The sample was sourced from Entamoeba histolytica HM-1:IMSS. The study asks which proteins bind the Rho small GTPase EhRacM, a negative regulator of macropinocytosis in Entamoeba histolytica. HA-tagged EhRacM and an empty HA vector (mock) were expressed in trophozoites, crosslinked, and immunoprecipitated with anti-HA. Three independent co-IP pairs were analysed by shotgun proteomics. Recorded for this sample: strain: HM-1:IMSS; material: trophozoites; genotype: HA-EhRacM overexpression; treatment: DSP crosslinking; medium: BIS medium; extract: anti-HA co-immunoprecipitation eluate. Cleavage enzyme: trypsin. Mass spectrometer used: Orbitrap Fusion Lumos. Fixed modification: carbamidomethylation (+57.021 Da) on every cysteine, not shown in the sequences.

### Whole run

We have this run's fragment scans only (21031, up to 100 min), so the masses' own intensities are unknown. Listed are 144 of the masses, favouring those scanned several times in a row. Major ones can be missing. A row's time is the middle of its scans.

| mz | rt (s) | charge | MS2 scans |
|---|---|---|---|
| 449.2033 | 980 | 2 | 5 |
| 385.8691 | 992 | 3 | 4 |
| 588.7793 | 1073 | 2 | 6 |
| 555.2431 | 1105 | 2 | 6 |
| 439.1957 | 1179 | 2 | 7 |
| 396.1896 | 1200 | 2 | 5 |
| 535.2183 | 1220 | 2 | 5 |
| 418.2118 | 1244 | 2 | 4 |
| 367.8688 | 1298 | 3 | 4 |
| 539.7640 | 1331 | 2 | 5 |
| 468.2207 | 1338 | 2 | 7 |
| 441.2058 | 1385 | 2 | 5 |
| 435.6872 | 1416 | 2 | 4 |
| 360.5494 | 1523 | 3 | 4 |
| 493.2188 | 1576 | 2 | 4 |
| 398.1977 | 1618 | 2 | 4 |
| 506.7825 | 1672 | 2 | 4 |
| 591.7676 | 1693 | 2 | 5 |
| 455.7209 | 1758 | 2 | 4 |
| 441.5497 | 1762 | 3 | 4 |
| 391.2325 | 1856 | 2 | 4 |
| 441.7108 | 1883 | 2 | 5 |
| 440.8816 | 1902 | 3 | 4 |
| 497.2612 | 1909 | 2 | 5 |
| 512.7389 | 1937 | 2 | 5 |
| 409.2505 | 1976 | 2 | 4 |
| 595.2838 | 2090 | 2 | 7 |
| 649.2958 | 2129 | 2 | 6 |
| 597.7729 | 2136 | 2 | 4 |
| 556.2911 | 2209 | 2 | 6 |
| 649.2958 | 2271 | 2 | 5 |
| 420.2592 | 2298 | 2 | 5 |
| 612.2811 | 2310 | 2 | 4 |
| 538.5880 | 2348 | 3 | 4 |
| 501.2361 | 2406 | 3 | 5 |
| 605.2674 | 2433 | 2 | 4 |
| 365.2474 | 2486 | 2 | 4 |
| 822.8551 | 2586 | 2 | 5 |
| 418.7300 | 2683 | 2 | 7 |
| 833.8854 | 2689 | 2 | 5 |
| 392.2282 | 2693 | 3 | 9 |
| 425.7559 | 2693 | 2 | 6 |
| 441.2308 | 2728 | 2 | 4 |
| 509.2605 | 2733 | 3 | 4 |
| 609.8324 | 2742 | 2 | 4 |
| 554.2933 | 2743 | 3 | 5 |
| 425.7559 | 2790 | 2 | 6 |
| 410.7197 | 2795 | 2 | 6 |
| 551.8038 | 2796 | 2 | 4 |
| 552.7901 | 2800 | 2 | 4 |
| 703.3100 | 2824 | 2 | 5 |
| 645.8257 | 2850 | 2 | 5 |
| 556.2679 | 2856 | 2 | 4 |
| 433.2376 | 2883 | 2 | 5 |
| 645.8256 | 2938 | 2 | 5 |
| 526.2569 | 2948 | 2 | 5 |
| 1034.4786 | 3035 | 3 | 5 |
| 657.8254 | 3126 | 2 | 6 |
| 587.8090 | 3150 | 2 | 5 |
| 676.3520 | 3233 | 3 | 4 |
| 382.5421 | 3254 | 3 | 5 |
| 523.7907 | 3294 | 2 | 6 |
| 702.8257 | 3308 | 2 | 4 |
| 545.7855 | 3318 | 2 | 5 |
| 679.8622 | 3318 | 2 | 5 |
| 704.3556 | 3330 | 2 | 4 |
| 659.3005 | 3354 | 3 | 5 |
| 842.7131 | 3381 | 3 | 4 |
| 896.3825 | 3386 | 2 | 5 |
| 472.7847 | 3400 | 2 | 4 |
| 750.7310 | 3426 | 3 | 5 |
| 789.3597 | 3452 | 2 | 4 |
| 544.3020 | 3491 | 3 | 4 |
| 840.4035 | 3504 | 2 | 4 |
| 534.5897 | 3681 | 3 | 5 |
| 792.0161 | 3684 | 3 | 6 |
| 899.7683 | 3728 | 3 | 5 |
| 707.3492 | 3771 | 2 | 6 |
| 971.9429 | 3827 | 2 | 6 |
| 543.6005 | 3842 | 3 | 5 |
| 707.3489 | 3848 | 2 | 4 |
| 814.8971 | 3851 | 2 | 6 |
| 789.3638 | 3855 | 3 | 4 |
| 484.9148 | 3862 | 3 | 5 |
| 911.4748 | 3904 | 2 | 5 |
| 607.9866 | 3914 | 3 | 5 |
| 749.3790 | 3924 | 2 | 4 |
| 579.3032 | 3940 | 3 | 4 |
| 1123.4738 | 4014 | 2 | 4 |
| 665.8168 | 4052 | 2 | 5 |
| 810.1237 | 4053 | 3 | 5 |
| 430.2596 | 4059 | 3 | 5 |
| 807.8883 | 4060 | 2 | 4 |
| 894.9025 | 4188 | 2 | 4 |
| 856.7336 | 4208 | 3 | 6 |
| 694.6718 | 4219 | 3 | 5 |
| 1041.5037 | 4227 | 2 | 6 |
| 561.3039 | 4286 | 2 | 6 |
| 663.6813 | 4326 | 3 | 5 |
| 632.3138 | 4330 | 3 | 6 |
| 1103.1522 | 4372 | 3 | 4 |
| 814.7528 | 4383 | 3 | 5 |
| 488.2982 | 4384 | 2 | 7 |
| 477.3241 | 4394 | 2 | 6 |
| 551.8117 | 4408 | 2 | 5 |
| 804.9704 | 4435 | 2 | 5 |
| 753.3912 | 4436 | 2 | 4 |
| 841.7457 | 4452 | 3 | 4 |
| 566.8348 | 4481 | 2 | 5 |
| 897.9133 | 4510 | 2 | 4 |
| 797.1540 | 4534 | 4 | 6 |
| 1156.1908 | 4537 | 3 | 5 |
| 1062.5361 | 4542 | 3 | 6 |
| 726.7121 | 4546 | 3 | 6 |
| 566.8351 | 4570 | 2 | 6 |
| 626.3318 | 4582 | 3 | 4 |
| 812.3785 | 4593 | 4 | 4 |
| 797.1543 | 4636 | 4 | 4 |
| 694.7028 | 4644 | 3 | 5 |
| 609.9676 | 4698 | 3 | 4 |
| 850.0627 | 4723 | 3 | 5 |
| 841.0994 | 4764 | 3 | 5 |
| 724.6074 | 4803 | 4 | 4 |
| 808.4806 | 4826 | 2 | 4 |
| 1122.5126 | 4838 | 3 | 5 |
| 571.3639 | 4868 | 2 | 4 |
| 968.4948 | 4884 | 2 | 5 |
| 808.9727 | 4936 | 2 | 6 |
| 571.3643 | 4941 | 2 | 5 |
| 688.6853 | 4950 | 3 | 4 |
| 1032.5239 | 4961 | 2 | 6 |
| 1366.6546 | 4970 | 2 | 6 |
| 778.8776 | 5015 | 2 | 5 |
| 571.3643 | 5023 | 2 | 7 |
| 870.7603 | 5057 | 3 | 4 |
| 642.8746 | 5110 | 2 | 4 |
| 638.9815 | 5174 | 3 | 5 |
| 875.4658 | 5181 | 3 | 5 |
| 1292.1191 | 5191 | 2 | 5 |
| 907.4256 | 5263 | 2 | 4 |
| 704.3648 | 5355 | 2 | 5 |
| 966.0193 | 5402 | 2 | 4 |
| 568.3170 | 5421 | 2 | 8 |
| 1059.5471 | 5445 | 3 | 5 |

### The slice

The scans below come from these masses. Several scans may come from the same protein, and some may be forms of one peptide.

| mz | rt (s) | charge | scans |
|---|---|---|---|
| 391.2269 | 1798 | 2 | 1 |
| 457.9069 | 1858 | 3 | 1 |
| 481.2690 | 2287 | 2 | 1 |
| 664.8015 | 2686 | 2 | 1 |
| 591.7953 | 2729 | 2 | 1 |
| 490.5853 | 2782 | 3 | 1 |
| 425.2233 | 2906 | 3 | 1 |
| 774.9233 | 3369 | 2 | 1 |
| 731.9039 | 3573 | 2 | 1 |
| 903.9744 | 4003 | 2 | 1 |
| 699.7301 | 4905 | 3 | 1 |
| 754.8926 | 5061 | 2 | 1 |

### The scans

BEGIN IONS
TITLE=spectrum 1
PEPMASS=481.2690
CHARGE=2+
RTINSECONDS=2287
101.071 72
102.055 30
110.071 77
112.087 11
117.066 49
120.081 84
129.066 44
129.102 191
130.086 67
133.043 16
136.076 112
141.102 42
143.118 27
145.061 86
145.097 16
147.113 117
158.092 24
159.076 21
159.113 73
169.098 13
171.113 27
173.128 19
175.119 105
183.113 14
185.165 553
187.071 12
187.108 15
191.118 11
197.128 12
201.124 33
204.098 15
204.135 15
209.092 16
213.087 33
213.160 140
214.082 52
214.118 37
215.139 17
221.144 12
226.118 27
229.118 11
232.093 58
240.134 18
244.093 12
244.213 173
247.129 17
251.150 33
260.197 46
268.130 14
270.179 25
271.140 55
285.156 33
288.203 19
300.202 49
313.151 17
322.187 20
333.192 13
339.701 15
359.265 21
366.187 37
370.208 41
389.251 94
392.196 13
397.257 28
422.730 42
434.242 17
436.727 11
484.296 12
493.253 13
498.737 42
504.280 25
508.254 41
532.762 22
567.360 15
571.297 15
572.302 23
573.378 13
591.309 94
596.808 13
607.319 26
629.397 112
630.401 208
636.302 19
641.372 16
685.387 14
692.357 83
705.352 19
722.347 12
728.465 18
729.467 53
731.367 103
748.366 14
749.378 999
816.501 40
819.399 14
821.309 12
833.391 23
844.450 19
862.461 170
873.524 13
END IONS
What each peak is: 112.087 (immonium R-17), 143.118 (int LG-28), 158.092 (y1-17), 159.076 (int GT), 171.113 (int LG), 175.119 (y1), 185.165 (a2), 197.128 (int TL-18), 213.160 (b2), 215.139 (int TL), 270.179 (b3), 288.203 (y2), 366.187 (y7-18^2), 389.251 (y3), 422.730 (y8-18^2), 504.280 (y4), 591.309 (y5), 692.357 (y6), 731.367 (y7-18), 749.378 (y7), 844.450 (y8-18), 862.461 (y8)
Candidate: VLGTSDTLR - 99%
Protein: AP-2 complex subunit alpha (EHI_153240, A0A8U0WPD3)
Likely interfering peptide: SGSVGNVVIK (2+, m/z 480.28): 145.061 (b2), 147.113 (y1), 232.093 (b3), 260.197 (y2), 359.265 (y3), 629.397 (y6), 728.465 (y7)

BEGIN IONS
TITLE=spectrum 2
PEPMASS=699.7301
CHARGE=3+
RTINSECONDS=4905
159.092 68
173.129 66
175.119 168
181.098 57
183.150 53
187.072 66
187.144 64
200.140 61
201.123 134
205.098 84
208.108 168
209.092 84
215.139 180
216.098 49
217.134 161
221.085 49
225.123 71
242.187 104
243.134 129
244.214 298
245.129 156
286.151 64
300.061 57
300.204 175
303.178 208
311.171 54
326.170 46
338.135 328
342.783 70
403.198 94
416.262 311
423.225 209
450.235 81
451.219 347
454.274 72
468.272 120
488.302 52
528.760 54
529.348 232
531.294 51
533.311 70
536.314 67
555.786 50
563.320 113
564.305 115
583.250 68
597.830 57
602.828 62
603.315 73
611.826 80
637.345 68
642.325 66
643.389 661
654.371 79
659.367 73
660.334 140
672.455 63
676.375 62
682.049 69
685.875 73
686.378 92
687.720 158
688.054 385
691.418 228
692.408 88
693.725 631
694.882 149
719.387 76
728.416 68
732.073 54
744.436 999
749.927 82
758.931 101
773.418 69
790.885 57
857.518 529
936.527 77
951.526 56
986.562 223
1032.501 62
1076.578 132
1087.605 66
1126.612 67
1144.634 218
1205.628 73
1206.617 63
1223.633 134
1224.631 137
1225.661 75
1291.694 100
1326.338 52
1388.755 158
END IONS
What each peak is: 175.119 (y1), 187.144 (int LT-28), 205.098 (int FG), 208.108 (b2-18), 209.092 (b2-17), 215.139 (int LT), 216.098 (int TN), 217.134 (int PF-28), 225.123 (int EL-18), 242.187 (int LK), 243.134 (int EL), 245.129 (int PF), 286.151 (y2-17), 303.178 (y2), 338.135 (b3-17), 403.198 (int PFGT), 416.262 (y3), 450.235 (b4-18), 451.219 (b4-17), 468.272 (b8-18^2), 529.348 (y4), 563.320 (b5-18), 564.305 (b5-17), 611.826 (b11-18^2), 637.345 (y11-18^2), 643.389 (y5), 685.875 (y12-18^2), 686.378 (y12-18^2+i), 691.418 (b6-18), 693.725 (prec-18^3), 694.882 (y12^2), 719.387 (b13-17^2), 744.436 (y6), 749.927 (y13-18^2), 758.931 (y13^2), 857.518 (y7), 936.527 (y16^2), 986.562 (y8), 1087.605 (y9), 1126.612 (y10-18), 1144.634 (y10), 1223.633 (b11-17), 1224.631 (b11-17+i), 1291.694 (y11), 1388.755 (y12)
Candidate: QPELLKPFGTELTNILQR - 99%
Protein: AP-2 complex subunit alpha (EHI_153240, A0A8U0WPD3)

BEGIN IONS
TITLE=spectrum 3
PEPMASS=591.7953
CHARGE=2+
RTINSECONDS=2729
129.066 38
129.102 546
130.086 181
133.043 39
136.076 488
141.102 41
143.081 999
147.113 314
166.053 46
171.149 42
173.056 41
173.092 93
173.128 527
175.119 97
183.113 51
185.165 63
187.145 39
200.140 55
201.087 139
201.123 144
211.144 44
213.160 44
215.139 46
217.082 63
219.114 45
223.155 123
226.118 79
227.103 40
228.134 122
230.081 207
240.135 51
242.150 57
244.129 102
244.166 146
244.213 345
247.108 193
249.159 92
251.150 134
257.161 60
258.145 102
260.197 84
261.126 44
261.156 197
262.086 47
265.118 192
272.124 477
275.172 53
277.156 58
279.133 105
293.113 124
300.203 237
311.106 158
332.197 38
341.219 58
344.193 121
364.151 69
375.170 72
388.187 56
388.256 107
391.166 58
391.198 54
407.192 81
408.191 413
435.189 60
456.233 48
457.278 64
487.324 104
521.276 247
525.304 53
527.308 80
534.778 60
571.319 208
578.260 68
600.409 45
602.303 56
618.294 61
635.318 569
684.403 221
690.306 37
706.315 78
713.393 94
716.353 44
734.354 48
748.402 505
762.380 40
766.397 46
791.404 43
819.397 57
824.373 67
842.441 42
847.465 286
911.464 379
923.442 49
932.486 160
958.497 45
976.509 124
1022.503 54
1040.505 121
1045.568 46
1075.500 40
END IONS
What each peak is: 129.102 (y1-18), 130.086 (y1-17), 136.076 (immonium Y), 143.081 (b2), 147.113 (y1), 244.129 (a3), 261.156 (y2), 272.124 (b3), 341.219 (int LNI), 344.193 (y3-64), 364.151 (int AEY), 375.170 (int NIM(+15.99)), 391.166 (y3-17), 391.198 (int YLN), 407.192 (a4), 408.191 (y3), 435.189 (b4), 456.233 (y7^2), 457.278 (y4-64), 521.276 (y4), 571.319 (y5-64), 618.294 (y5-17), 635.318 (y5), 684.403 (y6-64), 748.402 (y6), 847.465 (y7-64), 911.464 (y7), 976.509 (y8-64), 1022.503 (y8-18), 1040.505 (y8)
Candidate: AAEYLNIM(+15.99)NK - 99%
Protein: AP-2 complex subunit alpha (EHI_153240, A0A8U0WPD3)
Likely interfering peptide: HLGICDQVIK (2+, m/z 591.82): 251.150 (b2), 260.197 (y2), 487.324 (y4), 762.380 (y6), 824.373 (b7), 923.442 (b8), 932.486 (y8), 1045.568 (y9)

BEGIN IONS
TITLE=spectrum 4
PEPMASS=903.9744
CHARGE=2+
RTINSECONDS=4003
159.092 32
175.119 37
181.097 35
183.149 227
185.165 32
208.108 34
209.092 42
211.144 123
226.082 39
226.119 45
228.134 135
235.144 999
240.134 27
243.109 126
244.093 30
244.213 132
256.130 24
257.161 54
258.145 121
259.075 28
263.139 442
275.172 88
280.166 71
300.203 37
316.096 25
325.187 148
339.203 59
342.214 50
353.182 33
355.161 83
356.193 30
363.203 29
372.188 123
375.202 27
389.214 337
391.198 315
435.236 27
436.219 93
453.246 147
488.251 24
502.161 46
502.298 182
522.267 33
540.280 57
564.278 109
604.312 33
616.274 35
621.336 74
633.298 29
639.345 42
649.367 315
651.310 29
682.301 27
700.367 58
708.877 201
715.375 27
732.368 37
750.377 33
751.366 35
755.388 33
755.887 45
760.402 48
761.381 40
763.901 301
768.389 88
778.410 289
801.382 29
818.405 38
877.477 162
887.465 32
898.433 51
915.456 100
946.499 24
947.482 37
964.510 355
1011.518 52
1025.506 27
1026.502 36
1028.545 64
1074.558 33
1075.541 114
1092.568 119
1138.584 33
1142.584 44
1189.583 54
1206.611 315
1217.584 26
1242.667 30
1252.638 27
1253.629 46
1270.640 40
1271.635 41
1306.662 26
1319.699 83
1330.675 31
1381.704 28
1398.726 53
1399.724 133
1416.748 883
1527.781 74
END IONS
What each peak is: 183.149 (int PL-28), 211.144 (int PL), 226.119 (int QP), 228.134 (int VQ), 235.144 (a2), 243.109 (int NQ), 257.161 (y2-18), 258.145 (y2-17), 263.139 (b2), 275.172 (y2), 325.187 (int VQP), 339.203 (int QPL), 356.193 (int LNQ), 363.203 (a3), 372.188 (y3-17), 375.202 (int FLN), 389.214 (y3), 391.198 (b3), 453.246 (int QPLN), 488.251 (b4), 502.298 (y4), 540.280 (int PLNQS), 639.345 (int PLNQSV), 649.367 (y5), 700.367 (y12-17^2), 708.877 (y12^2), 715.375 (b6), 760.402 (y6-18), 761.381 (y6-17), 763.901 (y13-18^2), 778.410 (y6), 877.477 (y7), 946.499 (y8-18), 947.482 (y8-17), 964.510 (y8), 1011.518 (b9-18), 1074.558 (y9-18), 1075.541 (y9-17), 1092.568 (y9), 1189.583 (y10-17), 1206.611 (y10), 1319.699 (y11), 1398.726 (y12-18), 1399.724 (y12-17), 1416.748 (y12), 1527.781 (y13-17)
Candidate: YVQPLNQSVEFLNQK - 99%
Protein: AP-2 complex subunit alpha (EHI_153240, A0A8U0WPD3)

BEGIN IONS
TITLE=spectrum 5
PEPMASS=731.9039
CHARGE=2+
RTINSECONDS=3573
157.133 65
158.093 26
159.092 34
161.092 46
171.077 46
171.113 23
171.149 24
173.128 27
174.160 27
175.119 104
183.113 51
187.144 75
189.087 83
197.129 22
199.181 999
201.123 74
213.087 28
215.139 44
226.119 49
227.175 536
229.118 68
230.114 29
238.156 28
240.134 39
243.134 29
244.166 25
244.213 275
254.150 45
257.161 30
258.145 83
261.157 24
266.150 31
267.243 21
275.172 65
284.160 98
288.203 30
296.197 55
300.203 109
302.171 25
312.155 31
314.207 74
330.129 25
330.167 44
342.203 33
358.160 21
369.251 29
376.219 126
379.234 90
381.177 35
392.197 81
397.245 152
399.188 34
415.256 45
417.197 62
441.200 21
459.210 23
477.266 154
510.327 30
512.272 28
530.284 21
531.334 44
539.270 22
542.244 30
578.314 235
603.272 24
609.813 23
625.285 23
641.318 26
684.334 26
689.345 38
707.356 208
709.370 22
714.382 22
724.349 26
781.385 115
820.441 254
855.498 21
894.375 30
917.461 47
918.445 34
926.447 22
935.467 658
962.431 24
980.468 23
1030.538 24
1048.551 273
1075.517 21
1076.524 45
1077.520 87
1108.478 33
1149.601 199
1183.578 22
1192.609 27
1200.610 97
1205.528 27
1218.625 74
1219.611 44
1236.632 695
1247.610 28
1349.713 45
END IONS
What each peak is: 161.092 (int ST-28), 171.077 (int ST-18), 173.128 (int LS-28), 183.113 (int LS-18), 187.144 (int TI-28), 189.087 (int ST), 197.129 (int TI-18), 199.181 (a2), 201.123 (int LS), 215.139 (int TI), 227.175 (b2), 229.118 (int ID), 230.114 (int TQ), 243.134 (int LE), 257.161 (y2-18), 258.145 (y2-17), 275.172 (y2), 284.160 (int LST-18), 296.197 (b3-18), 302.171 (int LST), 312.155 (int TID-18), 314.207 (b3), 330.167 (int TID), 342.203 (int IDL), 358.160 (int DLE), 376.219 (y3), 397.245 (b4-18), 415.256 (b4), 417.197 (int STID), 459.210 (int DLET), 477.266 (y4), 510.327 (b5-18), 578.314 (y5), 609.813 (y11-18^2), 689.345 (y6-18), 707.356 (y6), 820.441 (y7), 917.461 (y8-18), 918.445 (y8-17), 935.467 (y8), 1030.538 (y9-18), 1048.551 (y9), 1149.601 (y10), 1218.625 (y11-18), 1219.611 (y11-17), 1236.632 (y11), 1349.713 (y12)
Candidate: LLSTIDLETTTQK - 99%
Protein: AP-2 complex subunit alpha (EHI_153240, A0A8U0WPD3)

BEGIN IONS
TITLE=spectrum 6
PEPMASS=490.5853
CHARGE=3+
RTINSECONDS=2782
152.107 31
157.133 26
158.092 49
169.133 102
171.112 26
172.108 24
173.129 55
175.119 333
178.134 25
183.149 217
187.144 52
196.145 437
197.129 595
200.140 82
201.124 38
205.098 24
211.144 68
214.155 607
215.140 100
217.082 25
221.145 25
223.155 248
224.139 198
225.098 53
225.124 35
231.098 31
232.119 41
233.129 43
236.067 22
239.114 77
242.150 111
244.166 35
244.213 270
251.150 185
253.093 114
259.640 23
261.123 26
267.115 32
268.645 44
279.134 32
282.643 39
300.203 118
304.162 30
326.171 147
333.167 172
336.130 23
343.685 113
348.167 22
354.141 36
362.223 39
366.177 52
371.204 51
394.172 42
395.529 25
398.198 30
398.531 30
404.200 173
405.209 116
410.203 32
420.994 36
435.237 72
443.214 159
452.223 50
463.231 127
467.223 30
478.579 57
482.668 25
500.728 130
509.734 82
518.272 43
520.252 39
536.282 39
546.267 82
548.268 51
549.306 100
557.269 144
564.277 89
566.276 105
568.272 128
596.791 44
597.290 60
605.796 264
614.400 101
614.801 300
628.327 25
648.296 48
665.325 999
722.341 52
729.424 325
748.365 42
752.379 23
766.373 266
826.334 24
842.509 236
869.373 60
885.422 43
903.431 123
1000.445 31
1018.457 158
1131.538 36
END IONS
What each peak is: 158.092 (y1-17), 175.119 (y1), 183.149 (int LP-28), 211.144 (int LP), 214.155 (a2), 224.139 (b2-18), 225.098 (int DH-28), 225.124 (b2-17), 231.098 (int TE), 233.129 (int PY-28), 239.114 (int HT), 242.150 (b2), 253.093 (int DH), 261.123 (int PY), 304.162 (y2), 326.171 (int PLD), 333.167 (y5^2), 336.130 (int DHT-18), 343.685 (b6-18^2), 354.141 (int DHT), 366.177 (int LDH), 405.209 (y3), 410.203 (y10^3), 443.214 (y7-18^2), 452.223 (y7^2), 463.231 (int PLDH), 467.223 (int LDHT), 500.728 (y8-18^2), 509.734 (y8^2), 549.306 (b5-18), 557.269 (y9-18^2), 564.277 (int PLDHT), 566.276 (y9^2), 568.272 (y4), 605.796 (y10-18^2), 614.801 (y10^2), 648.296 (y5-17), 665.325 (y5), 748.365 (y6-18), 766.373 (y6), 885.422 (y7-18), 903.431 (y7), 1000.445 (y8-18), 1018.457 (y8), 1131.538 (y9)
Candidate: QLPLDHTPYTER - 99%
Protein: AP-2 complex subunit alpha (EHI_153240, A0A8U0WPD3)

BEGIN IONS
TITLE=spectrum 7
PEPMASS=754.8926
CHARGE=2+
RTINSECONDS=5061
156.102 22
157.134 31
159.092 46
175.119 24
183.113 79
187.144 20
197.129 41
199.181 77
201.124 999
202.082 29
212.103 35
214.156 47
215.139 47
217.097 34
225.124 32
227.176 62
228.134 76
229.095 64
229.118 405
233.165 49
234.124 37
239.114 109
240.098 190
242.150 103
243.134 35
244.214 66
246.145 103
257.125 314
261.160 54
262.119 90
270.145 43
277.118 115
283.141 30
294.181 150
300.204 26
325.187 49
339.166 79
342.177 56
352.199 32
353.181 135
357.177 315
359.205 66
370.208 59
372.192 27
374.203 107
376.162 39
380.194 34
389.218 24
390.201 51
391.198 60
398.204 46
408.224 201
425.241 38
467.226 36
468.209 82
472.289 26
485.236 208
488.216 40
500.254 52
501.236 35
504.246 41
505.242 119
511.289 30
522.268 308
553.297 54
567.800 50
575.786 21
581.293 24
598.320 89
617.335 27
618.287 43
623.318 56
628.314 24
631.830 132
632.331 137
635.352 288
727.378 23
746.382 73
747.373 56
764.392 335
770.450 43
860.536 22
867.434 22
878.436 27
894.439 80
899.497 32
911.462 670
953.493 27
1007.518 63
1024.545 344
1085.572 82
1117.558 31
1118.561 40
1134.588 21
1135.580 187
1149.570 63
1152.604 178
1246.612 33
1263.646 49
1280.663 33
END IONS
What each peak is: 201.124 (a2), 214.156 (int LQ-28), 215.139 (int EL-28), 225.124 (int EL-18), 228.134 (int LN), 229.095 (int NN), 229.118 (b2), 233.165 (int LF-28), 234.124 (int NF-28), 242.150 (int LQ), 243.134 (int EL), 257.125 (int QQ), 261.160 (int LF), 262.119 (int NF), 277.118 (int FE), 294.181 (y2), 339.166 (b3-18), 342.177 (int LNN), 357.177 (b3), 370.208 (int LQQ), 372.192 (int LFE-18), 376.162 (int NNF), 389.218 (int QLF), 390.201 (int LFE), 391.198 (y3-17), 408.224 (y3), 467.226 (b4-18), 468.209 (b4-17), 485.236 (b4), 504.246 (int FELN), 505.242 (y4-17), 522.268 (y4), 567.800 (y9-18^2), 581.293 (b5-17), 598.320 (b5), 631.830 (y10-18^2), 632.331 (y10-18^2+i), 635.352 (y5), 727.378 (b6-18), 746.382 (prec-17^2), 747.373 (y6-17), 764.392 (y6), 894.439 (y7-17), 911.462 (y7), 1007.518 (y8-17), 1024.545 (y8), 1134.588 (y9-18), 1135.580 (y9-17), 1152.604 (y9), 1263.646 (y10-17), 1280.663 (y10)
Candidate: DLQQLFELNNFK - 99%
Protein: AP-2 complex subunit alpha (EHI_153240, A0A8U0WPD3)

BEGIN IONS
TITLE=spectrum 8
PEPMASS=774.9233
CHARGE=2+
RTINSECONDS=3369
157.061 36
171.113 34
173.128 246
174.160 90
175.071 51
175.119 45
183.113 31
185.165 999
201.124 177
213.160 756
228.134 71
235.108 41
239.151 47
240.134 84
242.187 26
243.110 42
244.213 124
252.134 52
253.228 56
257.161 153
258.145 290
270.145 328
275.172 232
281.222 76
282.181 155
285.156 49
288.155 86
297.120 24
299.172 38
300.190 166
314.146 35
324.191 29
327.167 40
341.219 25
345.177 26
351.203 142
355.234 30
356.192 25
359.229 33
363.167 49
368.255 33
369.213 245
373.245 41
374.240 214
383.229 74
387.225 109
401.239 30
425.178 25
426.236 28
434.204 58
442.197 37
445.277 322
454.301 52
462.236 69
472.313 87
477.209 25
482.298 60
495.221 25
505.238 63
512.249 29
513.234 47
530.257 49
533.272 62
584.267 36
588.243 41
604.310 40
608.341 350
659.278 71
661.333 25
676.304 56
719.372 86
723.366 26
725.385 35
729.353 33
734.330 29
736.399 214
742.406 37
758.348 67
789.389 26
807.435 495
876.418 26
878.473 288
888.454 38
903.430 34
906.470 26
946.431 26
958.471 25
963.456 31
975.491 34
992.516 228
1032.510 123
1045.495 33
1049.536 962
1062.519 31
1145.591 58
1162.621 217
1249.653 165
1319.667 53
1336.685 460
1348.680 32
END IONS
What each peak is: 157.061 (int SS-18), 171.113 (int LG), 173.128 (int LS-28), 175.071 (int SS), 183.113 (int LS-18), 185.165 (a2), 201.124 (int LS), 213.160 (b2), 228.134 (int VQ), 235.108 (int YA), 243.110 (int GNA), 257.161 (y2-18), 258.145 (y2-17), 270.145 (int LSS-18), 275.172 (y2), 282.181 (b3-18), 285.156 (int LGN), 288.155 (int LSS), 299.172 (int AVQ), 300.190 (b3), 314.146 (int GNAA), 345.177 (int SSLG), 356.192 (int LGNA), 359.229 (a4), 363.167 (int AQY), 369.213 (b4-18), 374.240 (y3), 387.225 (b4), 401.239 (int LSSL), 434.204 (int AAQY), 445.277 (y4), 462.236 (int QYAV), 482.298 (b5-18), 608.341 (y5), 719.372 (y6-17), 725.385 (y14^2), 736.399 (y6), 742.406 (b8), 807.435 (y7), 878.473 (y8), 975.491 (y9-17), 992.516 (y9), 1032.510 (y10-17), 1049.536 (y10), 1145.591 (y11-17), 1162.621 (y11), 1249.653 (y12), 1319.667 (y13-17), 1336.685 (y13)
Candidate: VLSSLGNAAQYAVQK - 99%
Protein: AP-2 complex subunit alpha (EHI_153240, A0A8U0WPD3)

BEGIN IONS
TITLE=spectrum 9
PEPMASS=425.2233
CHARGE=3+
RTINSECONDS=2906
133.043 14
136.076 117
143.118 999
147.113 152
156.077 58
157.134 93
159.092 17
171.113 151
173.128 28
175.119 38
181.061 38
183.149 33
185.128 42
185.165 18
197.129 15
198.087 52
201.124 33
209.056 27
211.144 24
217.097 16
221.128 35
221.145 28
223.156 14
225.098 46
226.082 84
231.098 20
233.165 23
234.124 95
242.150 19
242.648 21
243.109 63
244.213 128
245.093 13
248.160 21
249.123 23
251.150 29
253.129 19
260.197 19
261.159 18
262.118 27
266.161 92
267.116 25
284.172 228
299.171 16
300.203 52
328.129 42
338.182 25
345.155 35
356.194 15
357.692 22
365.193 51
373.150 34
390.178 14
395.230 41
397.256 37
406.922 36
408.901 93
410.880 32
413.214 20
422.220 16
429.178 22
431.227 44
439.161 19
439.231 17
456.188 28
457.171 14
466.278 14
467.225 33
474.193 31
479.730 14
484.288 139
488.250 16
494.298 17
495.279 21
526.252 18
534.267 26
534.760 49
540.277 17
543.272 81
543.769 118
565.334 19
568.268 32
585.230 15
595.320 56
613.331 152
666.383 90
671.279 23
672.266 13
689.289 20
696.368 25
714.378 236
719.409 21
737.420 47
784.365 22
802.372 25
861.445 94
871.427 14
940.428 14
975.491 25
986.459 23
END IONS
What each peak is: 143.118 (a2), 147.113 (y1), 171.113 (b2), 173.128 (int SI-28), 201.124 (int SI), 221.128 (int FT-28), 223.156 (int IH-28), 231.098 (int TE), 234.124 (int NF-28), 242.150 (int LQ), 242.648 (y4^2), 243.109 (int QN), 249.123 (int FT), 251.150 (int IH), 262.118 (int NF), 266.161 (y2-18), 284.172 (y2), 299.171 (b3), 338.182 (int SIH), 356.194 (int LQN), 357.692 (y6^2), 390.178 (int QNF), 397.256 (y3), 413.214 (b4), 422.220 (y7-18^2), 431.227 (y7^2), 466.278 (y4-18), 467.225 (int ESIH), 479.730 (y8-17^2), 484.288 (y4), 488.250 (y8^2), 543.272 (y9-18^2), 543.769 (y9-17^2), 595.320 (y5-18), 613.331 (y5), 696.368 (y6-18), 714.378 (y6), 861.445 (y7), 975.491 (y8)
Candidate: GLQNFTESIHK - 99%
Protein: AP-2 complex subunit alpha (EHI_153240, A0A8U0WPD3)

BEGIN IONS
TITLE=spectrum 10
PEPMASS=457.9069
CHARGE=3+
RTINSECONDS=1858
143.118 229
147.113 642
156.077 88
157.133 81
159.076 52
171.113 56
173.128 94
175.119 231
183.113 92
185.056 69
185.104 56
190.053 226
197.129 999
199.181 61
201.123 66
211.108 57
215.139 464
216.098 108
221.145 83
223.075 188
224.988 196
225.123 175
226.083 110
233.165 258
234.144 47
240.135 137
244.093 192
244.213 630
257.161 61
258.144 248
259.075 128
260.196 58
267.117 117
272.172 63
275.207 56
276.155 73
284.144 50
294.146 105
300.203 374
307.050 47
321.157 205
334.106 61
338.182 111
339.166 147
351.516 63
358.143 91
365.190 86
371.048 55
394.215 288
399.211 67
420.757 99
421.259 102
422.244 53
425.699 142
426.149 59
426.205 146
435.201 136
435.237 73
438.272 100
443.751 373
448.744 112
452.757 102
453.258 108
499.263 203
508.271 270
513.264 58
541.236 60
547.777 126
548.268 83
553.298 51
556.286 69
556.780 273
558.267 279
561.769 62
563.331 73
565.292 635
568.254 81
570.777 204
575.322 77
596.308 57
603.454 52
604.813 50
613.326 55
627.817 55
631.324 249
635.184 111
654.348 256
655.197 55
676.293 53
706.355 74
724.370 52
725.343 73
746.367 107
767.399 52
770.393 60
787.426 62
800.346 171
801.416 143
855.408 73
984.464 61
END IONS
What each peak is: 147.113 (y1), 215.139 (a2), 225.123 (b2-18), 257.161 (y2-18), 258.144 (y2-17), 339.166 (b3-18), 394.215 (y6^2), 435.201 (y3), 435.237 (y7-17^2), 443.751 (y7^2), 499.263 (y8-18^2), 508.271 (y8^2), 556.286 (y9-18^2), 556.780 (y9-17^2), 565.292 (y9^2), 613.326 (y10-17^2), 631.324 (y5), 770.393 (y6-17), 787.426 (y6)
Candidate: ELNEVRPVCQK - 99%
Protein: AP-2 complex subunit alpha (EHI_153240, A0A8U0WPD3)

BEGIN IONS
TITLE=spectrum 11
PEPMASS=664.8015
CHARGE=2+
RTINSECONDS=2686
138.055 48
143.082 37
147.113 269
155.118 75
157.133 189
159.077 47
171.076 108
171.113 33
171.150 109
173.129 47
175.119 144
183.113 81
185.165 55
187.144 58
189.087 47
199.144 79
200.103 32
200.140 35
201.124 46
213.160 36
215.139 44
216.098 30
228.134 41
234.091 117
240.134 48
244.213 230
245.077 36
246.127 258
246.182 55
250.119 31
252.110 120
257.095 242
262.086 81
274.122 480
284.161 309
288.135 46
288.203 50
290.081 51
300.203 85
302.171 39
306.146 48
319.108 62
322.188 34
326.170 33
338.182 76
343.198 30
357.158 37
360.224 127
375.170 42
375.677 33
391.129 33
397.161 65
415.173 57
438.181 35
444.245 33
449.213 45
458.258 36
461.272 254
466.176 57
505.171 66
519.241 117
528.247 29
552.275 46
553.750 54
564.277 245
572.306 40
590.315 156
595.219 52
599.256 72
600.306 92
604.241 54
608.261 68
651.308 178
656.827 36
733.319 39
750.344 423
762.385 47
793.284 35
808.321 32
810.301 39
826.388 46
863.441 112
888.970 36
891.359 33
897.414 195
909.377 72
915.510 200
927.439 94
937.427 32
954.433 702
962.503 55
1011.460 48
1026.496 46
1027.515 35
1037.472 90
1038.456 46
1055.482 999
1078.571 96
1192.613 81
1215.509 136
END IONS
What each peak is: 147.113 (y1), 159.077 (int TG), 216.098 (int TN), 234.091 (int CT-28), 246.127 (a2), 246.182 (y2), 262.086 (int CT), 274.122 (b2), 288.135 (int TGF-18), 290.081 (int CE), 306.146 (int TGF), 319.108 (int CTG), 343.198 (y3-17), 357.158 (b3-18), 360.224 (y3), 375.170 (b3), 375.677 (y6^2), 391.129 (int CET), 444.245 (y4-17), 449.213 (y7^2), 461.272 (y4), 466.176 (int CTGF), 505.171 (int CETN), 519.241 (y9-18^2), 528.247 (y9^2), 572.306 (y5-18), 590.315 (y5), 599.256 (y10-18^2), 608.261 (y10^2), 733.319 (y6-17), 750.344 (y6), 897.414 (y7), 954.433 (y8), 1037.472 (y9-18), 1038.456 (y9-17), 1055.482 (y9), 1215.509 (y10)
Candidate: LCTGFCETNVK - 99%
Protein: AP-2 complex subunit alpha (EHI_153240, A0A8U0WPD3)

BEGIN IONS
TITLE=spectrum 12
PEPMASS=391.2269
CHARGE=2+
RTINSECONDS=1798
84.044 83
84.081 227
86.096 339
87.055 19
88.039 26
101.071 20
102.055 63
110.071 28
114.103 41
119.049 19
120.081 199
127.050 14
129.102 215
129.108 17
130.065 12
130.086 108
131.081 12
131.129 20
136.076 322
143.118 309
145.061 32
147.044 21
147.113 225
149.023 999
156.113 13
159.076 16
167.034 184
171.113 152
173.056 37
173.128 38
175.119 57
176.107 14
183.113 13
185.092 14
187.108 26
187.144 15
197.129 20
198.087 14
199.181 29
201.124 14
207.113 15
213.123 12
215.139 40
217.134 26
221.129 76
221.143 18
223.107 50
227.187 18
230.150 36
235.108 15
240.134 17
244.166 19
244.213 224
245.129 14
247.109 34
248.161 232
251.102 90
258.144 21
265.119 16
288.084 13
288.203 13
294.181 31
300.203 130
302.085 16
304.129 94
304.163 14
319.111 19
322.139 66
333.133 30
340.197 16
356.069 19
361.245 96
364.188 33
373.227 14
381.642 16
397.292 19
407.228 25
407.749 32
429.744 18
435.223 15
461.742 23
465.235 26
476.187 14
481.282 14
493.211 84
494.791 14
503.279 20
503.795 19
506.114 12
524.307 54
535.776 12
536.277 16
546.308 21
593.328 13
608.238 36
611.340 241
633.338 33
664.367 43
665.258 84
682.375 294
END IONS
What each peak is: 84.081 (immonium K-17), 86.096 (immonium L/I), 129.102 (y1-18), 130.086 (y1-17), 136.076 (immonium Y), 143.118 (a2), 147.113 (y1), 171.113 (b2), 230.150 (a3), 240.134 (b3-18), 248.161 (y2), 258.144 (b3), 304.129 (int ASY-18), 322.139 (int ASY), 361.245 (y3), 364.188 (int SYI), 435.223 (int ASYI), 465.235 (int SYIT), 524.307 (y4), 593.328 (y5-18), 611.340 (y5), 664.367 (y6-18), 682.375 (y6)
Candidate: VASYITK - 99%
Protein: AP-2 complex subunit alpha (EHI_153240, A0A8U0WPD3)

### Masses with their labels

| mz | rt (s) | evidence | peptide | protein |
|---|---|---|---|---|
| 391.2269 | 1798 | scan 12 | VASYITK | AP-2 complex subunit alpha (A0A8U0WPD3) |
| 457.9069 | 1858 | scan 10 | ELNEVRPVCQK | AP-2 complex subunit alpha (A0A8U0WPD3) |
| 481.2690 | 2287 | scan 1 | VLGTSDTLR | AP-2 complex subunit alpha (A0A8U0WPD3) |
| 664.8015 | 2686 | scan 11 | LCTGFCETNVK | AP-2 complex subunit alpha (A0A8U0WPD3) |
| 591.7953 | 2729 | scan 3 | AAEYLNIM(+15.99)NK | AP-2 complex subunit alpha (A0A8U0WPD3) |
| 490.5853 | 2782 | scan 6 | QLPLDHTPYTER | AP-2 complex subunit alpha (A0A8U0WPD3) |
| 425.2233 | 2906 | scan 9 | GLQNFTESIHK | AP-2 complex subunit alpha (A0A8U0WPD3) |
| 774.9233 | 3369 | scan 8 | VLSSLGNAAQYAVQK | AP-2 complex subunit alpha (A0A8U0WPD3) |
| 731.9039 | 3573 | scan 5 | LLSTIDLETTTQK | AP-2 complex subunit alpha (A0A8U0WPD3) |
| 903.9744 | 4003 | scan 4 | YVQPLNQSVEFLNQK | AP-2 complex subunit alpha (A0A8U0WPD3) |
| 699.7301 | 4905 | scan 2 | QPELLKPFGTELTNILQR | AP-2 complex subunit alpha (A0A8U0WPD3) |
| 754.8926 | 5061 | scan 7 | DLQQLFELNNFK | AP-2 complex subunit alpha (A0A8U0WPD3) |

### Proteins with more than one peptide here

- Scans 1, 2, 3, 4, 5, 6, 7, 8, 9, 10, 11 and 12: 12 peptides of AP-2 complex subunit alpha (EHI_153240, A0A8U0WPD3). These scans cover residues 10-20, 151-161, 216-233, 260-272, 281-289, 456-470, 506-512, 535-545, 562-571, 656-667, 805-819 and 839-850 of its 908 residues.